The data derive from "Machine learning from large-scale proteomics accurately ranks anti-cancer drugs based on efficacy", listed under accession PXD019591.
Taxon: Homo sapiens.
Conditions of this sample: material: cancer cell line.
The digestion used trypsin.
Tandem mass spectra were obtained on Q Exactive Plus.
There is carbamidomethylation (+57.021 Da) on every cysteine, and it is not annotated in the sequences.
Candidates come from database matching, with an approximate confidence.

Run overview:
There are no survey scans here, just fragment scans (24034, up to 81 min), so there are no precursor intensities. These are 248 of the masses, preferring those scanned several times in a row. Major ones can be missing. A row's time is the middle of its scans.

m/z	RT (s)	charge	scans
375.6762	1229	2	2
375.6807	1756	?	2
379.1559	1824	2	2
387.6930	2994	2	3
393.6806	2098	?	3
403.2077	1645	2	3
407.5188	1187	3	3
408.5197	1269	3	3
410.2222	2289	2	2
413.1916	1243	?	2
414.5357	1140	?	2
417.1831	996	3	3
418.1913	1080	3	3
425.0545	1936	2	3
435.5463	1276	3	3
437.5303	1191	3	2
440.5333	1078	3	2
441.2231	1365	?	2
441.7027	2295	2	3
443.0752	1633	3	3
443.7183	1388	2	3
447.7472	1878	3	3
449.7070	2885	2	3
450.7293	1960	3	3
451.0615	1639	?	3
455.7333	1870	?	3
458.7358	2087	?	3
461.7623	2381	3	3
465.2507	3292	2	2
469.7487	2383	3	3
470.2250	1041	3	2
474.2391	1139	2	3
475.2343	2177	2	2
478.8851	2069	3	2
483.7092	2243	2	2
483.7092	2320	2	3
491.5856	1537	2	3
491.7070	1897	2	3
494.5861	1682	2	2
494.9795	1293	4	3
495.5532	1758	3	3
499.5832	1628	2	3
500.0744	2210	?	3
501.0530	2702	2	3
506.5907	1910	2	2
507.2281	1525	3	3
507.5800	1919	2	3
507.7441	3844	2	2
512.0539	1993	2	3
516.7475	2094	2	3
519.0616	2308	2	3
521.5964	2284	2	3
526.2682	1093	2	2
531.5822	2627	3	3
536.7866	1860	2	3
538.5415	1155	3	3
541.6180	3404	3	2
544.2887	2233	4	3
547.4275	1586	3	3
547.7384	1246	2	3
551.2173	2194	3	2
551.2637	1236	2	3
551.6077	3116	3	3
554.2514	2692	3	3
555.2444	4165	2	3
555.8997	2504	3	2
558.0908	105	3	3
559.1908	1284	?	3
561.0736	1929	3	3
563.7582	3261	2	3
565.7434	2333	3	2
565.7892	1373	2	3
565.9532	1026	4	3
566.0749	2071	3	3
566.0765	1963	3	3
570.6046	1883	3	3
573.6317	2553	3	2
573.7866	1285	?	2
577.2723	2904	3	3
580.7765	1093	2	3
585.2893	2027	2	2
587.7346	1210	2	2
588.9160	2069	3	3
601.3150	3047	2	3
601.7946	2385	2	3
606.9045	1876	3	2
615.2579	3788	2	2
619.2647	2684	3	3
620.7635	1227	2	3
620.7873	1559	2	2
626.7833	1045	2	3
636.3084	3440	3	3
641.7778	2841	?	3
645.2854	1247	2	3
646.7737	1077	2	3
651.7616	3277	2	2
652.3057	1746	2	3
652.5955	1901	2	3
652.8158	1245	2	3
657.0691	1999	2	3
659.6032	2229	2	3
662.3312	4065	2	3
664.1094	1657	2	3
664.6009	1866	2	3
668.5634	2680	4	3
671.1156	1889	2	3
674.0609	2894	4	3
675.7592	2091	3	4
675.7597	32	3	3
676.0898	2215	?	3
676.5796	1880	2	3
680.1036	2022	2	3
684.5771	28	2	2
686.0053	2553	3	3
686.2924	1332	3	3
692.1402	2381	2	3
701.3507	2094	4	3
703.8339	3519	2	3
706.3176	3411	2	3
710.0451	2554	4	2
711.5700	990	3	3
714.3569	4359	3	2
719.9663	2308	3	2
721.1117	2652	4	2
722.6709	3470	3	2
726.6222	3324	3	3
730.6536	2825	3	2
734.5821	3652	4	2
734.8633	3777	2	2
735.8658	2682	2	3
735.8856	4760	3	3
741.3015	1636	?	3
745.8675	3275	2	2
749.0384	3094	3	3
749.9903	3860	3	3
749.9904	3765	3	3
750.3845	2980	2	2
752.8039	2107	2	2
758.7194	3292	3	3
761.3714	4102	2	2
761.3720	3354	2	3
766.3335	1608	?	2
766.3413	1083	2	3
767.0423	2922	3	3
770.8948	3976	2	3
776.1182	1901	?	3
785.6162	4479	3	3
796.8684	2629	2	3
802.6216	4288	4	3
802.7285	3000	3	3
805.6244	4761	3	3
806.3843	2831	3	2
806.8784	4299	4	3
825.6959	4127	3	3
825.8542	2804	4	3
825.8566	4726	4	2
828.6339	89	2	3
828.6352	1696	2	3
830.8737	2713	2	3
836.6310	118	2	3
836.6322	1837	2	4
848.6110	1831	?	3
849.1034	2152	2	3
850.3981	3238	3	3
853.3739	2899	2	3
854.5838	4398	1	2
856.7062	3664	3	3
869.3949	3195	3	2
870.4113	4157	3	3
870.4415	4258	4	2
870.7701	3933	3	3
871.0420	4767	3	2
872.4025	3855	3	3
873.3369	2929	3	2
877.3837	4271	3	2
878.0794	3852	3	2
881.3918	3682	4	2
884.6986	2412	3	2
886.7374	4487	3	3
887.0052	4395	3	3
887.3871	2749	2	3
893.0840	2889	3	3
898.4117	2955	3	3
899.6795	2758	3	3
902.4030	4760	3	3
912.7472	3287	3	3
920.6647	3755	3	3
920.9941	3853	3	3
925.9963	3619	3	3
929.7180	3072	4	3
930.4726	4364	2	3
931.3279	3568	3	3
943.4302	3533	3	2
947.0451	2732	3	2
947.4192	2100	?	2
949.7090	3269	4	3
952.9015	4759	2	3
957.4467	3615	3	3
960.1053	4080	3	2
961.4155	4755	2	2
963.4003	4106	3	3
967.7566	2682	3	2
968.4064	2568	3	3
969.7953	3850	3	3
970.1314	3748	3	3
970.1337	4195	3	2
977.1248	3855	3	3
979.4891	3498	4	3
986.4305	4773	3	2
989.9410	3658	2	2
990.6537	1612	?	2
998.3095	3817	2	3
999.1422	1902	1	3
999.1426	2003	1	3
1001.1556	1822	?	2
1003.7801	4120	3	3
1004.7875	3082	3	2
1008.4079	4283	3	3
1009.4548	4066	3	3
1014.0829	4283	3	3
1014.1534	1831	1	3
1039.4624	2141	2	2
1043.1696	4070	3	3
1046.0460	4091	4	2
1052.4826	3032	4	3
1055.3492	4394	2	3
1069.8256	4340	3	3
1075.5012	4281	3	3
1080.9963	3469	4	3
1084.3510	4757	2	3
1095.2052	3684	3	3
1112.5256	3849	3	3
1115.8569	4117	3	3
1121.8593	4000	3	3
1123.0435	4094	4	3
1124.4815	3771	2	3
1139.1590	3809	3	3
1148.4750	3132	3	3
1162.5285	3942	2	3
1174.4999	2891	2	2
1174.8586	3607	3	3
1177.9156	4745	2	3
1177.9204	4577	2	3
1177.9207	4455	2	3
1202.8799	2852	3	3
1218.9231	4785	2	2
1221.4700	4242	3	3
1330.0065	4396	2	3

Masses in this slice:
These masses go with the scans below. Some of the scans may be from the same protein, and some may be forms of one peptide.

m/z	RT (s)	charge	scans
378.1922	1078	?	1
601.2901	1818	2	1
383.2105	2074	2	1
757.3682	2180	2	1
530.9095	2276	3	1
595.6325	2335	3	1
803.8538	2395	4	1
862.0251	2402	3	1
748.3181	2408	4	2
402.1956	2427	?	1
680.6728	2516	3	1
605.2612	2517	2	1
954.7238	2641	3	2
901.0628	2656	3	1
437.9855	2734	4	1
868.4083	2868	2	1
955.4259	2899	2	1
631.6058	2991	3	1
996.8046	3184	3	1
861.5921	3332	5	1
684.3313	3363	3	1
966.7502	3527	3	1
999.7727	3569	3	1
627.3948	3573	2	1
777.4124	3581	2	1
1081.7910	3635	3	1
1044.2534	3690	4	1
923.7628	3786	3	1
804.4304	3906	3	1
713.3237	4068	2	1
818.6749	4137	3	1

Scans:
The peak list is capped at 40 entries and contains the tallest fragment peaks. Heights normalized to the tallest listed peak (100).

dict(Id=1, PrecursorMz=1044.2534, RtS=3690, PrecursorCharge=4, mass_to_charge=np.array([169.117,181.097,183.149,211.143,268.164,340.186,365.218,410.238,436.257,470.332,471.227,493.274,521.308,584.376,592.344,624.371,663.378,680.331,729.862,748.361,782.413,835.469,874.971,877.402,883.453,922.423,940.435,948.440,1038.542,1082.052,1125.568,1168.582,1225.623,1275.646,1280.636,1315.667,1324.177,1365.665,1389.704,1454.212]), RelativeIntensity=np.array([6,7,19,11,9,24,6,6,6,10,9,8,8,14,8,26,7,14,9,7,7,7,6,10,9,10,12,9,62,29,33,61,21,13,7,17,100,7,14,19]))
Interpretation: SSS(+79.97)PTSSLTQPIEMPTLSSSPTEERPTVGPGQQDNPLLK
Assignment confidence: 20%
Competing matches: SSSPTSSLTQPIEMPT(+79.97)LSSSPTEERPTVGPGQQDNPLLK - 5%; S(+79.97)SSPTSSLTQPIEMPTLSSSPTEERPTVGPGQQDNPLLK - 5%; SSSPTSS(+79.97)LTQPIEMPTLSSSPTEERPTVGPGQQDNPLLK - 5%; another sequence or form - 65%
The doubt is over which residue is modified.
Source protein: Lysine-specific demethylase 3B (KDM3B, Q7LBC6), if the peptide is right
Interpreted peaks under the best match:
340.186 int. PIE
470.332 y4
471.227 int. PIEM
584.376 y5
874.971 y16++
883.453 y25+++
1038.542 y19++
1082.052 y20++
1125.568 y21++
1168.582 b12-H3PO4
1225.623 y23++
1315.667 y25-H2O++

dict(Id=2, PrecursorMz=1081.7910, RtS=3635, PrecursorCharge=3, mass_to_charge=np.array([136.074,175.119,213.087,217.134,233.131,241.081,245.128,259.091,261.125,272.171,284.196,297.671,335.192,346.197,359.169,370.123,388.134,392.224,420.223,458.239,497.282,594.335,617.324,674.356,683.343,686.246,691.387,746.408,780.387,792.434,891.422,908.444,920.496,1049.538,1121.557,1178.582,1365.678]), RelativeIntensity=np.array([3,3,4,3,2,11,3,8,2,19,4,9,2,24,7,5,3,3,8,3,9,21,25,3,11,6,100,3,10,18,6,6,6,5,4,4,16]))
Interpretation: IGLLGEYGGDS(+79.97)DYEEEEEEEQTPPPQPR
Assignment confidence: 70%
Competing matches: IGLLGEYGGDSDY(+79.97)EEEEEEEQTPPPQPR - 15%
The doubt is over which residue is modified.
Source protein: RNA-binding protein 6 (RBM6, P78332)
Interpreted peaks under the best match:
136.074 Y immonium
175.119 y1
241.081 int. EE-H2O
259.091 int. EE
272.171 y2
284.196 b3
297.671 y5++
346.197 y6++
370.123 int. EEE-H2O
388.134 int. EEE
420.223 int. PPPQ
497.282 y4
594.335 y5
674.356 y6-NH3
691.387 y6
746.408 b7
792.434 y7
920.496 y8
1049.538 y9
1178.582 y10

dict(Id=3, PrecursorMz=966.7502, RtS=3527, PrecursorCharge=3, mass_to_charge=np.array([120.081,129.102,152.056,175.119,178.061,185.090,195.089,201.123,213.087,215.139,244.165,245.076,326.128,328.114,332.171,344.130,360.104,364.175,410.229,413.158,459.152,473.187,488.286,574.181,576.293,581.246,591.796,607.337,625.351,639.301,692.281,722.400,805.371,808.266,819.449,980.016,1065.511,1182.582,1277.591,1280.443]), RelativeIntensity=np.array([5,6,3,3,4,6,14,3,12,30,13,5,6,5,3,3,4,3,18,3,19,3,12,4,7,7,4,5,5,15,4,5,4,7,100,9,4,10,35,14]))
Interpretation: GHMSS(+79.97)VELDDELLDPDMDPPHPFPK
Assignment confidence: 90%
Competing matches: GHMS(+79.97)SVELDDELLDPDMDPPHPFPK - 10%
The doubt is over which residue is modified.
Source protein: H(+)/Cl(-) exchange transporter 7 (CLCN7, P51798)
Interpreted peaks under the best match:
120.081 F immonium
129.102 y1-H2O
185.090 int. DP-CO
195.089 b2
213.087 int. DP
244.165 y2
245.076 int. DE
326.128 b3
328.114 int. DPD
332.171 int. PPH
360.104 int. DDE
410.229 y7++
413.158 b4
459.152 int. DPDM
473.187 int. ELDD
488.286 y4
576.293 int. PPHPF
581.246 b6-H3PO4
625.351 y5
639.301 y11++
722.400 y6
808.266 b7
819.449 y7
1065.511 y9
1277.591 y11
1280.443 b11

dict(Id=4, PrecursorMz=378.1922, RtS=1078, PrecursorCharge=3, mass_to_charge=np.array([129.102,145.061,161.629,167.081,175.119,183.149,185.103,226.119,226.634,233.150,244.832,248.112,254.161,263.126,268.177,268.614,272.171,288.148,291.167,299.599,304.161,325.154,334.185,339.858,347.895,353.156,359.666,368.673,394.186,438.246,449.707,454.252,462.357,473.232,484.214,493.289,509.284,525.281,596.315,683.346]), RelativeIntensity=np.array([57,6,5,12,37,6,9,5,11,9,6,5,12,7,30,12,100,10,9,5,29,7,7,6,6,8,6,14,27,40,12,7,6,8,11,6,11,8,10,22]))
Interpretation: KRPQSPS(+79.97)PR
Assignment confidence: 98%
Source protein: Protein SCAF11 (SCAF11, Q99590)
Interpreted peaks:
175.119 y1
254.161 y2-H2O
268.177 b2-NH3
268.614 y4++
272.171 y2
438.246 y4-H3PO4
493.289 b4-NH3
525.281 y5-H3PO4

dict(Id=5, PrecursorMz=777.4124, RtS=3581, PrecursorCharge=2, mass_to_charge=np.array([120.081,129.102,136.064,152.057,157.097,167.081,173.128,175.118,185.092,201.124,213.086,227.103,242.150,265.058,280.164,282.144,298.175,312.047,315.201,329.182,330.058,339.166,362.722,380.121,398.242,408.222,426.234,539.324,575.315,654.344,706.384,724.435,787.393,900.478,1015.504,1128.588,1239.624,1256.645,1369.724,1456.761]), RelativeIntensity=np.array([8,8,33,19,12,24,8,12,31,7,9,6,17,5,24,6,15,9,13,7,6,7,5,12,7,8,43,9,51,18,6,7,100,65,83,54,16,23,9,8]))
Interpretation: PSLQIDIPDALSER
Assignment confidence: 99%
Source protein: Sorting nexin-5 (SNX5, Q9Y5X3)
Interpreted peaks:
157.097 a2
167.081 b2-H2O
173.128 int. SL-CO
175.118 y1
185.092 b2
201.124 int. SL
213.086 int. PD
242.150 int. LQ
280.164 b3-H2O
298.175 b3
329.182 int. SLQ
398.242 a4
408.222 b4-H2O
426.234 b4
575.315 y5
654.344 b6
787.393 y7
900.478 y8
1015.504 y9
1128.588 y10
1239.624 y11-NH3
1256.645 y11
1369.724 y12
1456.761 y13

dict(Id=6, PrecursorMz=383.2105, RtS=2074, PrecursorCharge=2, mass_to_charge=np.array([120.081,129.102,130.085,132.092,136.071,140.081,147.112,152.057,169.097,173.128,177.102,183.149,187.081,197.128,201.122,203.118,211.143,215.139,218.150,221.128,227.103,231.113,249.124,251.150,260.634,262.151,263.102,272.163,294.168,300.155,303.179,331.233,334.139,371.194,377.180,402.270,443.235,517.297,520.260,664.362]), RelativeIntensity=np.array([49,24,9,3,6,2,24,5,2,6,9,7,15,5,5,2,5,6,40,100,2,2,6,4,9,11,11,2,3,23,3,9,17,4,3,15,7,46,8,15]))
Interpretation: TFADLAK
Assignment confidence: 95%
Source protein: E3 SUMO-protein ligase RanBP2 (RANBP2, P49792)
Interpreted peaks:
120.081 F immonium
129.102 y1-H2O
130.085 y1-NH3
147.112 y1
201.122 y2-NH3
218.150 y2
221.128 a2
231.113 b2-H2O
249.124 b2
300.155 int. ADL
331.233 y3
334.139 int. FAD
371.194 int. ADLA
517.297 y5
664.362 y6

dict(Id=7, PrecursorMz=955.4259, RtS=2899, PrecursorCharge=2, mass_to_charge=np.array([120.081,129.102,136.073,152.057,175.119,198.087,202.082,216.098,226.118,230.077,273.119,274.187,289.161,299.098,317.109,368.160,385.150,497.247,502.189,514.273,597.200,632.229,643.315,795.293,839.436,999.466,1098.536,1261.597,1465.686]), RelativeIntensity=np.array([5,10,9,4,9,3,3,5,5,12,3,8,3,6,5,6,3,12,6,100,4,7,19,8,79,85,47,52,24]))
Interpretation: DNSQGFYVCPVEPQNR
Assignment confidence: 99%
Source protein: Phosphoserine aminotransferase (PSAT1, Q9Y617)
Interpreted peaks:
120.081 F immonium
136.073 Y immonium
175.119 y1
198.087 int. SQ-H2O
202.082 a2
216.098 int. SQ
226.118 int. PQ
230.077 b2
273.119 int. SQG
289.161 y2
299.098 b3-H2O
317.109 b3
368.160 int. GFY
497.247 y4-NH3
502.189 b5
514.273 y4
632.229 b6-NH3
643.315 y5
795.293 b7-NH3
839.436 y7
999.466 y8
1098.536 y9
1261.597 y10
1465.686 y12

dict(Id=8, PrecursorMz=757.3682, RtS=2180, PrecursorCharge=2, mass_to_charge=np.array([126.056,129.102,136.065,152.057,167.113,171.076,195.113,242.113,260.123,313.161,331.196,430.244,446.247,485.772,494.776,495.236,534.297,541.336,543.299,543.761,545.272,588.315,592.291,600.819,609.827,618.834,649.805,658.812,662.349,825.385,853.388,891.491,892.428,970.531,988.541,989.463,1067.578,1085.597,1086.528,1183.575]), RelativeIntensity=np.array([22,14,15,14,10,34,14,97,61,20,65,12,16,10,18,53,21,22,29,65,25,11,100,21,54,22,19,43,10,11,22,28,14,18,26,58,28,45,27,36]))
Interpretation: STAAPPPPSS(+79.97)PLPSK
Assignment confidence: 85%
Competing matches: STAAPPPPS(+79.97)SPLPSK - 15%
The doubt is over which residue is modified.
Source protein: Ubiquitin-associated protein 2-like (UBAP2L, Q14157)
Interpreted peaks under the best match:
129.102 y1-H2O
171.076 b2-H2O
195.113 int. PP
242.113 b3-H2O
260.123 b3
331.196 y3
446.247 y9-H3PO4++
494.776 y10-H3PO4++
495.236 y9++
541.336 y5
543.299 y11-H3PO4++
543.761 y10++
592.291 y11++
891.491 y9-H3PO4
892.428 y8
988.541 y10-H3PO4
989.463 y9
1085.597 y11-H3PO4
1086.528 y10
1183.575 y11

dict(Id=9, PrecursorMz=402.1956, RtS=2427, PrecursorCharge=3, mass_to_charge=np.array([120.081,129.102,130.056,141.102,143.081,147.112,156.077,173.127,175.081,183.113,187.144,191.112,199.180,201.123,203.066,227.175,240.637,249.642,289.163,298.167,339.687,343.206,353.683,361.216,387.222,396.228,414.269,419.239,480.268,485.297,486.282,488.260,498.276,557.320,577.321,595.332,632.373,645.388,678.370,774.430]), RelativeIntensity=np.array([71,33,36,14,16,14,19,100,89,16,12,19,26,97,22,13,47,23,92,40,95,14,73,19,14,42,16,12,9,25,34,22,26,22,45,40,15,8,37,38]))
Interpretation: DSLIT(+79.97)PHVSR
Assignment confidence: 95%
Source protein: E3 SUMO-protein ligase RanBP2 (RANBP2, P49792) (or a close relative)
Interpreted peaks:
203.066 b2
240.637 y4-H2O++
249.642 y4++
289.163 y5-H2O++
298.167 y5++
339.687 y6-H3PO4++
343.206 y3-H2O
361.216 y3
396.228 y7-H3PO4++
480.268 y4-H2O
498.276 y4
577.321 y5-H2O
595.332 y5
678.370 y6-H3PO4

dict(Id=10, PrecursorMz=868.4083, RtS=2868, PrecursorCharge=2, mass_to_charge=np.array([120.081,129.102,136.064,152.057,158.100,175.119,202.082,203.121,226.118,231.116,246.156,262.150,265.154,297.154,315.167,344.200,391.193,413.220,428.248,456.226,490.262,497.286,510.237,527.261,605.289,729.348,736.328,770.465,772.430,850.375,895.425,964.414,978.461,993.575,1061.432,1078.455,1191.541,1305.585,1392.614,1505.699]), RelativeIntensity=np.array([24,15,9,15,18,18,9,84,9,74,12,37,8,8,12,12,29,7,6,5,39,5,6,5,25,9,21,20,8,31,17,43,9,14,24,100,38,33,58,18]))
Interpretation: MVLSNLNNNMDVESR
Assignment confidence: 99%
Source protein: Protein transport protein Sec16A (SEC16A, O15027)
Interpreted peaks:
175.119 y1
202.082 int. SN
203.121 a2
231.116 b2
262.150 y2
297.154 int. LSN-H2O
315.167 int. LSN
344.200 b3
391.193 y3
413.220 b4-H2O
428.248 int. LSNL
490.262 y4
527.261 b5-H2O
605.289 y5
736.328 y6
850.375 y7
964.414 y8
1061.432 y9-NH3
1078.455 y9
1191.541 y10
1305.585 y11
1392.614 y12
1505.699 y13

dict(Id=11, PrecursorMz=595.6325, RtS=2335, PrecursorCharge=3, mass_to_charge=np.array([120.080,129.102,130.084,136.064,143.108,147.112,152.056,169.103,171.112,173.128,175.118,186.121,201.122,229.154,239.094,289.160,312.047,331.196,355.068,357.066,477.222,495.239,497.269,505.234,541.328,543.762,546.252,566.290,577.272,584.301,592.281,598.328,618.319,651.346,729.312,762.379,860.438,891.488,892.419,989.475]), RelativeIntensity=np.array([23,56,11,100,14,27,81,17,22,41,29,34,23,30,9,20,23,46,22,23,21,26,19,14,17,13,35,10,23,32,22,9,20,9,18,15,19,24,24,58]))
Relative to scan 8, this peptide measures about 271.15 Da heavier. Recurring here: scan 8's y3, y5, y8, y9, y9++, y10++ and y11++.
Interpretation: VATSTAAPPPPSS(+79.97)PLPSK
Assignment confidence: 75%
Competing matches: VATSTAAPPPPS(+79.97)SPLPSK - 15%
The doubt is over which residue is modified.
Source protein: Ubiquitin-associated protein 2-like (UBAP2L, Q14157)
Interpreted peaks under the best match:
129.102 y1-H2O
130.084 y1-NH3
147.112 y1
171.112 b2
331.196 y3
495.239 y9++
541.328 y5
543.762 y10++
584.301 b7-H2O
592.281 y11++
891.488 y9-H3PO4
892.419 y8
989.475 y9

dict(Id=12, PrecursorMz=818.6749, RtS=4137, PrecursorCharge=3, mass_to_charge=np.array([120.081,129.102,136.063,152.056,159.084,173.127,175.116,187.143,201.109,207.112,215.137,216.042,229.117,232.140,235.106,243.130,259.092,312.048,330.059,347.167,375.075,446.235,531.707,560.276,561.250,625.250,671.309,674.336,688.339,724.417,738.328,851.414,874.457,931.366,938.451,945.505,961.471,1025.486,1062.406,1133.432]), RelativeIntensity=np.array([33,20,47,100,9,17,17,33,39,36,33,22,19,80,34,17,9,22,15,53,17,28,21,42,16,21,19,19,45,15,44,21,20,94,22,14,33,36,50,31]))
Interpretation: SFLGCQLADAEEAMY(+79.97)QNVDGR
Assignment confidence: 99%
Source protein: Receptor-type tyrosine-protein kinase FLT3 (FLT3, P36888)
Interpreted peaks:
120.081 F immonium
175.116 y1
207.112 a2
216.042 Y(ph) immonium
232.140 y2
235.106 b2
259.092 int. EE
347.167 y3
375.075 int. MY(+79.97)
446.235 y4
531.707 y8++
560.276 y5
671.309 y6-NH3
688.339 y6
931.366 y7
1062.406 y8
1133.432 y9

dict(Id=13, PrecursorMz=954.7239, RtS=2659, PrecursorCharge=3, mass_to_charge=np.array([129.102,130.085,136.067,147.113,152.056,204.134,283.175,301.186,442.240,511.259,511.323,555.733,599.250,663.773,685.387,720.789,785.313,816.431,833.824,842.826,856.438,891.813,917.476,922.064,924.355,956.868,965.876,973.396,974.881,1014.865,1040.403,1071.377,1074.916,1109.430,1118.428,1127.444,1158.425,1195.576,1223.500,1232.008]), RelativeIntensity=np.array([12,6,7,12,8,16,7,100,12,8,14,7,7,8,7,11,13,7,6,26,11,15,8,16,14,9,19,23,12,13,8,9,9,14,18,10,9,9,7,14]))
Interpretation: GRLDS(+79.97)SEMDHSENEDYTMSSPLPGK
Assignment confidence: 65%
Competing matches: GRLDSS(+79.97)EMDHSENEDYTMSSPLPGK - 30%
The doubt is over which residue is modified.
Source protein: Sister chromatid cohesion protein PDS5 homolog B (PDS5B, Q9NTI5)
Interpreted peaks under the best match:
129.102 y1-H2O
130.085 y1-NH3
147.113 y1
204.134 y2
283.175 y3-H2O
301.186 y3
442.240 b4
511.259 b5-H3PO4
511.323 y5
555.733 b10-H3PO4++
599.250 b11-H3PO4++
663.773 b12-H3PO4++
685.387 y7
720.789 b13-H3PO4++
785.313 b14-H3PO4++
816.431 y8
842.826 b15-H3PO4++
891.813 b15++
917.476 y9
922.064 p-H3PO4+++
924.355 b16-H3PO4++
973.396 b9-H3PO4
974.881 b17-H3PO4++
1014.865 b17-H2O++
1040.403 b18-H3PO4++
1071.377 b9
1127.444 b20-H3PO4++

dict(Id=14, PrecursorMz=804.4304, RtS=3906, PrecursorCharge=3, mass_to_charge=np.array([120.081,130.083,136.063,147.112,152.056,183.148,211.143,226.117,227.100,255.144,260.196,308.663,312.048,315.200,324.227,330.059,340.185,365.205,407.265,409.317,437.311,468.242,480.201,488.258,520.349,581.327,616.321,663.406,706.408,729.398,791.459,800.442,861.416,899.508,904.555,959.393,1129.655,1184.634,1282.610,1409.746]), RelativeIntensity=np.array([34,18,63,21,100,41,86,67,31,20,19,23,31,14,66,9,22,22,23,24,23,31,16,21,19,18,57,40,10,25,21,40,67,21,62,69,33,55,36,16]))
Interpretation: LPLLPELQPQPLLPQHDS(+79.97)PAK
Assignment confidence: 90%
Source protein: Pantothenate kinase 1 (PANK1, Q8TE04)
Interpreted peaks:
147.112 y1
183.148 a2
211.143 b2
226.117 int. QP
227.100 int. PE
315.200 y3
324.227 b3
340.185 int. LPE
409.317 a4
437.311 b4
468.242 int. PELQ
480.201 y8++
663.406 b6
861.416 y8-H3PO4
899.508 b16-NH3++
904.555 b8
959.393 y8
1129.655 b10
1184.634 y11-H3PO4
1282.610 y11
1409.746 y13-H3PO4

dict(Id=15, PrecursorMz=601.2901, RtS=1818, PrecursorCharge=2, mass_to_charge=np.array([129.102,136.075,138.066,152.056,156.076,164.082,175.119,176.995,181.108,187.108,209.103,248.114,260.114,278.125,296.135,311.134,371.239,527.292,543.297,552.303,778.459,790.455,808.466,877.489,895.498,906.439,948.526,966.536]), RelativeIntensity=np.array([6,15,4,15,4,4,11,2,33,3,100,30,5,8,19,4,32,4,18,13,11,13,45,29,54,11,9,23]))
Interpretation: HASPLASS(+79.97)PVR
Assignment confidence: 80%
Competing matches: HASPLAS(+79.97)SPVR - 20%
The doubt is over which residue is modified.
Source protein: E3 SUMO-protein ligase RanBP2 (RANBP2, P49792) (or a close relative)
Interpreted peaks under the best match:
175.119 y1
181.108 a2
209.103 b2
278.125 b3-H2O
296.135 b3
371.239 y3
527.292 y5-H3PO4
552.303 p-H3PO4++
808.466 y8-H3PO4
895.498 y9-H3PO4
906.439 y8
966.536 y10-H3PO4

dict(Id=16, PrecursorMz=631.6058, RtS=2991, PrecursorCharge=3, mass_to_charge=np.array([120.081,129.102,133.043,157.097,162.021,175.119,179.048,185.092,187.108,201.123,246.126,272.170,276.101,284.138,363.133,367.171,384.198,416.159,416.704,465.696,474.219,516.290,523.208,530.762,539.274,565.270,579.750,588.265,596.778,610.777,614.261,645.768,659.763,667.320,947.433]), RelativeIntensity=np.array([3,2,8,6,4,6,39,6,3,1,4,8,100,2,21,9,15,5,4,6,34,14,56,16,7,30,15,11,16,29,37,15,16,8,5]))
Interpretation: RSAS(+79.97)PHDVDLCLVSPC
Assignment confidence: 85%
Competing matches: RS(+79.97)ASPHDVDLCLVSPC - 15%
The doubt is over which residue is modified.
Source protein: Microtubule-associated protein 1S (MAP1S, Q66K74)
Interpreted peaks under the best match:
133.043 C(cam) immonium
157.097 int. SP-CO
179.048 y1
185.092 int. SP
187.108 int. VS
276.101 y2
363.133 y3
367.171 b7-H3PO4++
384.198 b4-H3PO4
416.159 b7++
416.704 b8-H3PO4++
465.696 b8++
474.219 b9-H3PO4++
523.208 b9++
530.762 b10-H3PO4++
579.750 b10++
610.777 b11-H3PO4++
659.763 b11++
667.320 b12-H3PO4++
947.433 b9-H3PO4

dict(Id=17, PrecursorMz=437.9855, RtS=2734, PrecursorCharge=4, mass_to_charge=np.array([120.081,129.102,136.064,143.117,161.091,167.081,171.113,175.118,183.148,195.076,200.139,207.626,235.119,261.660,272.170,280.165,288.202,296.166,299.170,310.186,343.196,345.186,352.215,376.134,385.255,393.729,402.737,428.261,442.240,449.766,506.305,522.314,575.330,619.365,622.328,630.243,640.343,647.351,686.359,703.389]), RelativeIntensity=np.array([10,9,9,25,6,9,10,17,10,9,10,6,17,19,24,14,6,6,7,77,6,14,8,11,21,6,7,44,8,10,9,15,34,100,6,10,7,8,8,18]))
Interpretation: STRPPTLS(+79.97)PIPHIPR
Assignment confidence: 99%
Source protein: Retinoblastoma-associated protein (RB1, P06400)
Interpreted peaks:
161.091 a2
175.118 y1
235.119 int. PH
261.660 y4++
272.170 y2
310.186 y5++
345.186 b3
385.255 y3
442.240 b4
449.766 y8-H3PO4++
506.305 y9-H3PO4++
522.314 y4
619.365 y5
622.328 b6-H2O
640.343 b6

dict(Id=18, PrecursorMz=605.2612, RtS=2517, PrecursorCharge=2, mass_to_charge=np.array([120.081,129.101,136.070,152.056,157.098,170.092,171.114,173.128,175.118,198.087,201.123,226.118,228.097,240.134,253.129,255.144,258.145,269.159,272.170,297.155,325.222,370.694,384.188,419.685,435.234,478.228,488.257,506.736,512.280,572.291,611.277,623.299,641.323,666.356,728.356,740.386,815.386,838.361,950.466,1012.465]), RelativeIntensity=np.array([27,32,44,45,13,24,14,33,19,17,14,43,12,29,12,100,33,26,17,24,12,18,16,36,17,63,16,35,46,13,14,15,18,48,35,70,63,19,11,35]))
Interpretation: VGS(+79.97)ASSEGSIHV
Assignment confidence: 99%
Source protein: RAS protein activator like-3 (RASAL3, Q86YV0)
Interpreted peaks:
129.101 a2
157.098 b2
173.128 int. SI-CO
201.123 int. SI
226.118 b3-H3PO4
240.134 int. GSI-H2O
255.144 y2
258.145 int. GSI
297.155 b4-H3PO4
384.188 b5-H3PO4
478.228 y10-H3PO4++
506.736 y11-H3PO4++
512.280 y5
641.323 y6
728.356 y7
815.386 y8
1012.465 y11-H3PO4

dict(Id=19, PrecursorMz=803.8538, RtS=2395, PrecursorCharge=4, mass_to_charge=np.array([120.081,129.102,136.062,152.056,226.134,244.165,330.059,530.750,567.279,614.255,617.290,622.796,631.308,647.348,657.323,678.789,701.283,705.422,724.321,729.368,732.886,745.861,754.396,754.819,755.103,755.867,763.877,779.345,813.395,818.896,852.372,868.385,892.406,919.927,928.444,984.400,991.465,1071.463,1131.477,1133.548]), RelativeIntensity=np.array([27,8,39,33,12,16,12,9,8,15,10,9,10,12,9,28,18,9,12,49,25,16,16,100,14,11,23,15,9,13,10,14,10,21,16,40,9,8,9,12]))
Interpretation: AFEHESPADFQNSQS(+79.97)PVQDQDKSQLSGR
Assignment confidence: 85%
Competing matches: another sequence or form - 15%
Source protein: RNA-binding protein 6 (RBM6, P78332)
Interpreted peaks:
120.081 F immonium
567.279 y10++
614.255 b5
622.796 y11-NH3++
631.308 y11++
647.348 y6
678.789 b12-NH3++
701.283 b6
729.368 y13++
763.877 y14-H3PO4++
779.345 p-H3PO4++++
868.385 y15-NH3++
928.444 y17-H3PO4++
984.400 b9
1071.463 p+++
1131.477 b10
1133.548 y10

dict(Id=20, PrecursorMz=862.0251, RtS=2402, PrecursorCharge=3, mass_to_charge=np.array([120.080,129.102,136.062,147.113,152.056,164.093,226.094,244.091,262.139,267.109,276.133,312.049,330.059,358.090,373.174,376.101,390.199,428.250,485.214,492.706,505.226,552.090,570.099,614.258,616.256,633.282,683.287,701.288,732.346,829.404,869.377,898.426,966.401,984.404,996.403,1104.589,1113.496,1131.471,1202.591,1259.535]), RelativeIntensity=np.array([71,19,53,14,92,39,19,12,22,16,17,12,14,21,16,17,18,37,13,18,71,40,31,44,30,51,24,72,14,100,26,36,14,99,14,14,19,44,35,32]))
Against scan 19, this peptide measures about 628.33 Da lighter. Recurring here: that scan's b5, b6, b9 and b10. Moved by the same mass: that scan's y10 to 505.226 (y4 here).
Interpretation: AFEHESPADFQNSQS(+79.97)PVQDQDK
Assignment confidence: 98%
Source protein: RNA-binding protein 6 (RBM6, P78332)
Interpreted peaks:
120.080 F immonium
129.102 y1-H2O
147.113 y1
244.091 int. QD
262.139 y2
267.109 int. EH
276.133 int. FQ
373.174 y3-NH3
390.199 y3
485.214 b4
492.706 b9++
505.226 y4
614.258 b5
616.256 y5-NH3
633.282 y5
701.288 b6
732.346 y6
829.404 y7
869.377 b8
898.426 y8-H3PO4
966.401 b9-H2O
984.404 b9
996.403 y8
1131.471 b10
1259.535 b11

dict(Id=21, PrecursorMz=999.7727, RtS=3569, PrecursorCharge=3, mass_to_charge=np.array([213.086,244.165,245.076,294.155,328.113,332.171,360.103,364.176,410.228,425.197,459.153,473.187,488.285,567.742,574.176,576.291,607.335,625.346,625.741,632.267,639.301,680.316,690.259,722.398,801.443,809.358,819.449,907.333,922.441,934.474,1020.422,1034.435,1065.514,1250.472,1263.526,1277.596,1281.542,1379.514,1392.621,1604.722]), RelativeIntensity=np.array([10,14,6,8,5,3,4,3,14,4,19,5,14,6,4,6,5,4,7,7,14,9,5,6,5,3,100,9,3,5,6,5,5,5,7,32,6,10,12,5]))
Against scan 3, the neutral mass is about 99.07 Da heavier. Shared peaks include scan 3's y4, y5, y6, y7, y7++, y9, y11 and y11++. Shifted by that mass: that scan's b2 to 294.155 (b3 here), b3 to 425.197 (b4 here), b7 to 907.333 (b8 here), b11 to 1379.514 (b12 here).
Interpretation: VGHMS(+79.97)SVELDDELLDPDMDPPHPFPK
Assignment confidence: 55%
Competing matches: VGHMSS(+79.97)VELDDELLDPDMDPPHPFPK - 45%
The doubt is over which residue is modified.
Source protein: H(+)/Cl(-) exchange transporter 7 (CLCN7, P51798)
Interpreted peaks under the best match:
213.086 int. DP
244.165 y2
245.076 int. DE
294.155 b3
328.113 int. DPD
332.171 int. PPH
360.103 int. DDE
410.228 y7++
425.197 b4
459.153 int. DPDM
473.187 int. ELDD
488.285 y4
576.291 int. PPHPF
625.346 y5
625.741 b11++
639.301 y11++
680.316 b7-H3PO4
690.259 b12++
722.398 y6
809.358 b8-H3PO4
819.449 y7
907.333 b8
922.441 b9-H3PO4
934.474 y8
1020.422 b9
1065.514 y9
1250.472 b11
1277.596 y11
1281.542 b12-H3PO4
1379.514 b12
1392.621 y12

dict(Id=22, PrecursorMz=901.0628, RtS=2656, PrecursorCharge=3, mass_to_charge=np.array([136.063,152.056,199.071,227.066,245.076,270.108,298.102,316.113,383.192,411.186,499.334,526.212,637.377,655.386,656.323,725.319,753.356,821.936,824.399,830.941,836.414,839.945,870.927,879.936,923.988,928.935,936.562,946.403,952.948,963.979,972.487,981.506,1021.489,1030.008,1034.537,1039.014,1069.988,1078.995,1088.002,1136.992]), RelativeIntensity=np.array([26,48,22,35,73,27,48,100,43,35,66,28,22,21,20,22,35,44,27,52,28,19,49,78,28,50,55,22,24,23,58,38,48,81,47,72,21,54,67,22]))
Interpretation: EDALDDSVSSSSVHAS(+79.97)PLASS(+79.97)PVRK
Assignment confidence: 80%
Competing matches: EDALDDSVSSSSVHAS(+79.97)PLAS(+79.97)SPVRK - 5%
The doubt is over which residue is modified.
Source protein: E3 SUMO-protein ligase RanBP2 (RANBP2, P49792) (or a close relative)
Interpreted peaks under the best match:
227.066 b2-H2O
245.076 b2
298.102 b3-H2O
316.113 b3
411.186 b4-H2O
499.334 y4
526.212 b5-H2O
655.386 y6-H3PO4
753.356 y6
824.399 y7
836.414 y16-H3PO4++
879.936 y17-H3PO4++
936.562 y9-H3PO4
1034.537 y9
1088.002 y21-H3PO4++
1136.992 y21++

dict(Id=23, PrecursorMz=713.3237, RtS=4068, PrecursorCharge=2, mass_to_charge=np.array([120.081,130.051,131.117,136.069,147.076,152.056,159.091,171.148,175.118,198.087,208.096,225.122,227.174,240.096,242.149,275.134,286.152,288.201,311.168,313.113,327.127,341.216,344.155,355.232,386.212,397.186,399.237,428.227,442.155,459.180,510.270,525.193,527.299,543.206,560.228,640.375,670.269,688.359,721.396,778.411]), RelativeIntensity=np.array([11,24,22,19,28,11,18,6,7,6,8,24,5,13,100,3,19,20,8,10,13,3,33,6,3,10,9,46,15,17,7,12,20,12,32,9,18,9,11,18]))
Interpretation: LQWVLQTDS(+79.97)QQ
Assignment confidence: 95%
Source protein: Leucine-rich repeat-containing protein 59 (LRRC59, Q96AG4)
Interpreted peaks:
130.051 y1-NH3
147.076 y1
159.091 W immonium
225.122 b2-NH3
242.149 b2
275.134 y2
286.152 int. WV
341.216 int. VLQ
344.155 y3-H3PO4
399.237 int. WVL
428.227 b3
459.180 y4-H3PO4
510.270 b4-NH3
527.299 b4
560.228 y5-H3PO4
640.375 b5

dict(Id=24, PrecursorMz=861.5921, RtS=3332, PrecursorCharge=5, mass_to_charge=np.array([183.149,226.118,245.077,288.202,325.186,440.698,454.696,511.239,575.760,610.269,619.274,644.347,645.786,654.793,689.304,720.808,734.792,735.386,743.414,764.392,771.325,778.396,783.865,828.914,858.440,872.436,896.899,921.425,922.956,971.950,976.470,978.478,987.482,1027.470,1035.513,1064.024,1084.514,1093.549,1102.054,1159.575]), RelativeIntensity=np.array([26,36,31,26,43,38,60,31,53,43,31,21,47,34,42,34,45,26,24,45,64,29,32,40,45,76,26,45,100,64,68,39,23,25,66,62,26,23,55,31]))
Interpretation: DREGPTDHLESACPLNLPLQNNHTAADMYLS(+79.97)PVRS(+79.97)PK
Assignment confidence: 35%
Competing matches: DREGPTDHLESACPLNLPLQNNHTAADMY(+79.97)LSPVRS(+79.97)PK - 10%; DREGPTDHLESACPLNLPLQNNHTAADMY(+79.97)LS(+79.97)PVRSPK - 5%; another sequence or form - 50%
The doubt is over which residue is modified.
Source protein: Retinoblastoma-associated protein (RB1, P06400), if the peptide is right
Interpreted peaks under the best match:
325.186 int. PLN
454.696 b8++
511.239 b9++
575.760 b10++
610.269 b11-H2O++
619.274 b11++
645.786 b12-H2O++
654.793 b12++
771.325 b7
896.899 b16++

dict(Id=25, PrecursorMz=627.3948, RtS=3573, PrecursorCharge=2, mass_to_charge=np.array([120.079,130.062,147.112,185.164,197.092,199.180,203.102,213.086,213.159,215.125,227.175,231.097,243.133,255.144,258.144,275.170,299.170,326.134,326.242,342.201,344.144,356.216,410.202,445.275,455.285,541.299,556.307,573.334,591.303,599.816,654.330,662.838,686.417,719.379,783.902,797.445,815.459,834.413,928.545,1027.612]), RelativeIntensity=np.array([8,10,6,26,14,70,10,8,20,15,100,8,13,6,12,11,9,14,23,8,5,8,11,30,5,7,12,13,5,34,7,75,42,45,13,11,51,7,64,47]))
Interpretation: LLVLELQGLQK
Assignment confidence: 99%
Source protein: Neutral alpha-glucosidase AB (GANAB, Q14697)
Interpreted peaks:
147.112 y1
185.164 int. LV-CO
199.180 a2
213.159 int. LV
227.175 b2
243.133 int. LE
258.144 y2-NH3
275.170 y2
299.170 int. LQG
326.242 b3
342.201 int. VLE
356.216 int. LEL
445.275 y4
455.285 int. LVLE
556.307 y5-NH3
573.334 y5
686.417 y6
797.445 y7-H2O
815.459 y7
928.545 y8
1027.612 y9

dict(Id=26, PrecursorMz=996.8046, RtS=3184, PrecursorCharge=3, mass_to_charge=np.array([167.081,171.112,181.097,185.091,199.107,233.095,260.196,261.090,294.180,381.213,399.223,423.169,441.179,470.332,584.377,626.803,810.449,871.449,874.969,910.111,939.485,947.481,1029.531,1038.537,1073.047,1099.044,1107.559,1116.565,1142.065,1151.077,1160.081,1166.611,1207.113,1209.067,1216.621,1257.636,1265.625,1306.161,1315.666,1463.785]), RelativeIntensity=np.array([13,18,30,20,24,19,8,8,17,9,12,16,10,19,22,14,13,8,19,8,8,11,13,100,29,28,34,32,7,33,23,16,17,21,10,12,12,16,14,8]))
Interpretation: EMPTLSSS(+79.97)PTEERPTVGPGQQDNPLLK
Assignment confidence: 95%
Source protein: Lysine-specific demethylase 3B (KDM3B, Q7LBC6)
Interpreted peaks:
171.112 int. PT-CO
181.097 int. PT-H2O
199.107 int. PT
233.095 a2
260.196 y2
261.090 b2
399.223 int. PTLS
441.179 b4-H2O
470.332 y4
584.377 y5
810.449 y15++
874.969 y16++
910.111 y25+++
939.485 y17++
1029.531 y19-H2O++
1038.537 y19++
1073.047 y20-H3PO4++
1116.565 y21-H3PO4++
1160.081 y22-H3PO4++
1166.611 y11
1209.067 y22++
1216.621 y23-H3PO4++
1265.625 y23++
1315.666 y25-H3PO4++
1463.785 y14

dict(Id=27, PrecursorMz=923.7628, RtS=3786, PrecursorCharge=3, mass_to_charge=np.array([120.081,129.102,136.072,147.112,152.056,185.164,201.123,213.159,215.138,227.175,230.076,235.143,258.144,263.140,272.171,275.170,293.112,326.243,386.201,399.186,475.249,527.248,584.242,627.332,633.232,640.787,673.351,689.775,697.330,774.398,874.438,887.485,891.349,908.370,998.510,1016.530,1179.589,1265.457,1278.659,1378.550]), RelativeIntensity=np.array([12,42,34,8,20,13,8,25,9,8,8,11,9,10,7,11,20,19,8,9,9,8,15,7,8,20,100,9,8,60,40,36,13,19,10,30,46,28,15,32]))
Interpretation: KPEDS(+79.97)PSDDDVLIVYELTPTAEQK
Assignment confidence: 75%
Competing matches: KPEDSPS(+79.97)DDDVLIVYELTPTAEQK - 10%
The doubt is over which residue is modified.
Source protein: E3 SUMO-protein ligase RanBP2 (RANBP2, P49792)
Interpreted peaks under the best match:
129.102 y1-H2O
147.112 y1
185.164 int. VL-CO
213.159 int. VL
215.138 int. LT
227.175 int. LI
235.143 int. VY-CO
258.144 y2-NH3
263.140 int. VY
275.170 y2
293.112 int. YE
326.243 int. VLI
386.201 y3-H2O
399.186 int. PTAE
475.249 y4
527.248 int. PTAEQ
584.242 b11-H3PO4++
633.232 b11++
640.787 b12-H3PO4++
673.351 y6
689.775 b12++
697.330 b13-H3PO4++
774.398 y7
887.485 y8
998.510 y9-H2O
1016.530 y9
1179.589 y10
1265.457 b11
1278.659 y11
1378.550 b12

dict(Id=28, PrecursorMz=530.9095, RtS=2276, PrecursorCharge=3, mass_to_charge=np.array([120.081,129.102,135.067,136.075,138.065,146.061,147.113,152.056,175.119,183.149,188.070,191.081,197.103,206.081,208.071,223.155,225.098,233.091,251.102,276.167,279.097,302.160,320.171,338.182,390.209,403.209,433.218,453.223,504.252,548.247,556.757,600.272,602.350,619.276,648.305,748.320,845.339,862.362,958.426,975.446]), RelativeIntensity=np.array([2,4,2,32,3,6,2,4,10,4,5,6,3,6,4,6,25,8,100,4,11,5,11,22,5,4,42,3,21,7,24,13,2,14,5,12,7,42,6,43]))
Interpretation: DYLSHLNEDNNTR
Assignment confidence: 99%
Source protein: Cleavage stimulation factor subunit 3 (CSTF3, Q12996)
Interpreted peaks:
136.075 Y immonium
175.119 y1
197.103 int. SH-CO
225.098 int. SH
251.102 a2
276.167 y2
279.097 b2
320.171 int. LSH-H2O
338.182 int. LSH
390.209 y3
504.252 y4
548.247 y9-NH3++
556.757 y9++
600.272 y10++
619.276 y5
648.305 y11-NH3++
748.320 y6
845.339 y7-NH3
862.362 y7
958.426 y8-NH3
975.446 y8

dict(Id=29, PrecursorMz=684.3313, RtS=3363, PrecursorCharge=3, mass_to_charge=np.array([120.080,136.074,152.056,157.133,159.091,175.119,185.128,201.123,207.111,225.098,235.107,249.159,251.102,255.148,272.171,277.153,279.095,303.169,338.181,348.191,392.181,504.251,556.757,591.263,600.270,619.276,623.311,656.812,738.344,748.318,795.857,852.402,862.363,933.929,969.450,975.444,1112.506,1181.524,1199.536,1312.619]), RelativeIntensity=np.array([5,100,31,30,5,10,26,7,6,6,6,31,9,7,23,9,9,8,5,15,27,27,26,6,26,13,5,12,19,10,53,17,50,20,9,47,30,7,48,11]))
Compared with scan 28, the neutral mass is about 460.27 Da heavier. The peaks in common include that scan's y1, y4, y5, y6, y7, y8, y9++ and y10++.
Interpretation: LAYIDYLSHLNEDNNTR
Assignment confidence: 99%
Source protein: Cleavage stimulation factor subunit 3 (CSTF3, Q12996)
Interpreted peaks:
136.074 Y immonium
157.133 a2
175.119 y1
185.128 b2
201.123 int. LS
207.111 int. AY-CO
225.098 int. SH
235.107 int. AY
249.159 int. YI-CO
251.102 int. DY-CO
277.153 int. YI
279.095 int. DY
338.181 int. LSH
348.191 b3
392.181 int. YID
504.251 y4
556.757 y9++
591.263 y10-H2O++
600.270 y10++
619.276 y5
656.812 y11++
738.344 y12++
748.318 y6
795.857 y13++
852.402 y14++
862.363 y7
933.929 y15++
969.450 y16++
975.444 y8
1112.506 y9
1181.524 y10-H2O
1199.536 y10
1312.619 y11

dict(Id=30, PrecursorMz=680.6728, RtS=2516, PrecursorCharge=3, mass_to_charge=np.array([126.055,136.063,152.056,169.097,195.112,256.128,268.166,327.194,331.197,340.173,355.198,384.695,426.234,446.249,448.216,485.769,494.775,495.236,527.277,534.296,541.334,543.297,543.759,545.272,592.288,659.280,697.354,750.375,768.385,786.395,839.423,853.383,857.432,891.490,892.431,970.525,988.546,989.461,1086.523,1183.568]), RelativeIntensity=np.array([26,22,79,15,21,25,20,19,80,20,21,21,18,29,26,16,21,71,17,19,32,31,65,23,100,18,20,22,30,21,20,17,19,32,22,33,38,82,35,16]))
Against scan 8, this peptide measures about 526.27 Da heavier. Shared peaks include scan 8's y5, y8, y9, y9++, y10, y10++, y11 and y11++. Shifted by that mass: scan 8's b3 to 786.395 (b9 here).
Interpretation: SPAVATSTAAPPPPSS(+79.97)PLPSK
Assignment confidence: 75%
Competing matches: SPAVATSTAAPPPPS(+79.97)SPLPSK - 25%
The doubt is over which residue is modified.
Source protein: Ubiquitin-associated protein 2-like (UBAP2L, Q14157)
Interpreted peaks under the best match:
169.097 int. PA
195.112 int. PP
256.128 b3
268.166 int. PAV
331.197 y3
355.198 b4
426.234 b5
446.249 y9-H3PO4++
494.775 y10-H3PO4++
495.236 y9++
527.277 b6
541.334 y5
543.297 y11-H3PO4++
543.759 y10++
592.288 y11++
659.280 int. PPSS(+79.97)PL
697.354 b8-H2O
768.385 b9-H2O
786.395 b9
839.423 b10-H2O
857.432 b10
891.490 y9-H3PO4
892.431 y8
988.546 y10-H3PO4
989.461 y9
1086.523 y10
1183.568 y11

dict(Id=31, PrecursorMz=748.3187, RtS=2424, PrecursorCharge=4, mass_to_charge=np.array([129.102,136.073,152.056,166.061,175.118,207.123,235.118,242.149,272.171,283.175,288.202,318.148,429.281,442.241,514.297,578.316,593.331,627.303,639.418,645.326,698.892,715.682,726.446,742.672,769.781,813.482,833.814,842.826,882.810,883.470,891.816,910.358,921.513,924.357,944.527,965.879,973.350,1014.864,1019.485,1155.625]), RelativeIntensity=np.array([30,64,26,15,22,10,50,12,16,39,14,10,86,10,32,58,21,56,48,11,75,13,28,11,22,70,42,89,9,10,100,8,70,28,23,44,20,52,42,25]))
Interpretation: GRLDS(+79.97)SEMDHSENEDYTMSSPLPGKK
Assignment confidence: 35%
Competing matches: GRLDSS(+79.97)EMDHSENEDYTMSSPLPGKK - 30%; GRLDSSEMDHS(+79.97)ENEDYTMSSPLPGKK - 20%
The doubt is over which residue is modified.
Source protein: Sister chromatid cohesion protein PDS5 homolog B (PDS5B, Q9NTI5)
Interpreted peaks under the best match:
129.102 y1-H2O
283.175 int. PGK
429.281 y4
442.241 b4
639.418 y6
726.446 y7
769.781 b13++
813.482 y8
842.826 b15-H3PO4++
882.810 b15-H2O++
891.816 b15++
924.357 b16-H3PO4++
944.527 y9
973.350 b16++
1014.864 b17-H2O++

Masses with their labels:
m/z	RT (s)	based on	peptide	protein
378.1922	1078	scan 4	KRPQSPS(+79.97)PR	SCAF11
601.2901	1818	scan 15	HASPLASS(+79.97)PVR (site uncertain)	RANBP2 (or a close relative)
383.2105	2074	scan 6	TFADLAK	RANBP2
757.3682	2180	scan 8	STAAPPPPSS(+79.97)PLPSK (site uncertain)	UBAP2L
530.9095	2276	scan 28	DYLSHLNEDNNTR	CSTF3
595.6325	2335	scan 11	VATSTAAPPPPSS(+79.97)PLPSK (site uncertain)	UBAP2L
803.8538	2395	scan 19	AFEHESPADFQNSQS(+79.97)PVQDQDKSQLSGR	RBM6
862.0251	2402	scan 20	AFEHESPADFQNSQS(+79.97)PVQDQDK	RBM6
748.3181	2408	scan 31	GRLDS(+79.97)SEMDHSENEDYTMSSPLPGKK (site uncertain)	PDS5B
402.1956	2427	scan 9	DSLIT(+79.97)PHVSR	RANBP2 (or a close relative)
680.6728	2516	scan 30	SPAVATSTAAPPPPSS(+79.97)PLPSK (site uncertain)	UBAP2L
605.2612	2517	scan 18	VGS(+79.97)ASSEGSIHV	RASAL3
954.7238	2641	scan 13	GRLDS(+79.97)SEMDHSENEDYTMSSPLPGK (site uncertain)	PDS5B
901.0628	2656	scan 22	EDALDDSVSSSSVHAS(+79.97)PLASS(+79.97)PVRK (site uncertain)	RANBP2 (or a close relative)
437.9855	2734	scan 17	STRPPTLS(+79.97)PIPHIPR	RB1
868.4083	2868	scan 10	MVLSNLNNNMDVESR	SEC16A
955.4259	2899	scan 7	DNSQGFYVCPVEPQNR	PSAT1
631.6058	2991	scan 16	RSAS(+79.97)PHDVDLCLVSPC (site uncertain)	MAP1S
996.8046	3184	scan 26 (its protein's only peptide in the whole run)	EMPTLSSS(+79.97)PTEERPTVGPGQQDNPLLK	KDM3B (rests on one peptide)
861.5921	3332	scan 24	DREGPTDHLESACPLNLPLQNNHTAADMYLS(+79.97)PVRS(+79.97)PK (only a guess)	RB1, if the peptide is right
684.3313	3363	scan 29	LAYIDYLSHLNEDNNTR	CSTF3
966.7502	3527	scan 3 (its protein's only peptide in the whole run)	GHMSS(+79.97)VELDDELLDPDMDPPHPFPK (site uncertain)	CLCN7 (rests on one peptide)
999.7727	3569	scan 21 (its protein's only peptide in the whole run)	VGHMS(+79.97)SVELDDELLDPDMDPPHPFPK (site uncertain)	CLCN7 (rests on one peptide)
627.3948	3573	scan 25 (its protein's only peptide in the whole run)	LLVLELQGLQK	GANAB (rests on one peptide)
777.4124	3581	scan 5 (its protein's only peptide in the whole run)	PSLQIDIPDALSER	SNX5 (rests on one peptide)
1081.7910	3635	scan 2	IGLLGEYGGDS(+79.97)DYEEEEEEEQTPPPQPR (site uncertain)	RBM6
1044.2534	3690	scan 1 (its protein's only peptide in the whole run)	SSS(+79.97)PTSSLTQPIEMPTLSSSPTEERPTVGPGQQDNPLLK (only a guess)	KDM3B, if the peptide is right (rests on one peptide)
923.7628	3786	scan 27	KPEDS(+79.97)PSDDDVLIVYELTPTAEQK (site uncertain)	RANBP2
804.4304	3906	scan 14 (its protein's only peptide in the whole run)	LPLLPELQPQPLLPQHDS(+79.97)PAK	PANK1 (rests on one peptide)
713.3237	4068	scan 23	LQWVLQTDS(+79.97)QQ	LRRC59
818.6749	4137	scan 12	SFLGCQLADAEEAMY(+79.97)QNVDGR	FLT3

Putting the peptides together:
- Scans 2, 19 and 20: 3 peptides of RNA-binding protein 6 (RBM6, P78332). These scans cover residues 348-375 and 902-929 of its 1123 residues.
- Scans 3 and 21: 2 peptides of H(+)/Cl(-) exchange transporter 7 (CLCN7, P51798). These scans cover residues 56-81 of its 805 residues.
- Scans 6, 9, 15, 22 and 27: 5 peptides of E3 SUMO-protein ligase RanBP2 (RANBP2, P49792). These scans cover residues 1946-1952, 2231-2255, 2446-2455 and 2622-2645 of its 3224 residues. 3 of the peptides could also come from a close relative.
- Scans 8, 11 and 30: 3 peptides of Ubiquitin-associated protein 2-like (UBAP2L, Q14157). These scans cover residues 439-459 of its 1087 residues.
- Scans 13 and 31: 2 peptides of Sister chromatid cohesion protein PDS5 homolog B (PDS5B, Q9NTI5). These scans cover residues 1172-1197 of its 1447 residues.
- Scans 28 and 29: 2 peptides of Cleavage stimulation factor subunit 3 (CSTF3, Q12996). These scans cover residues 448-464 of its 717 residues.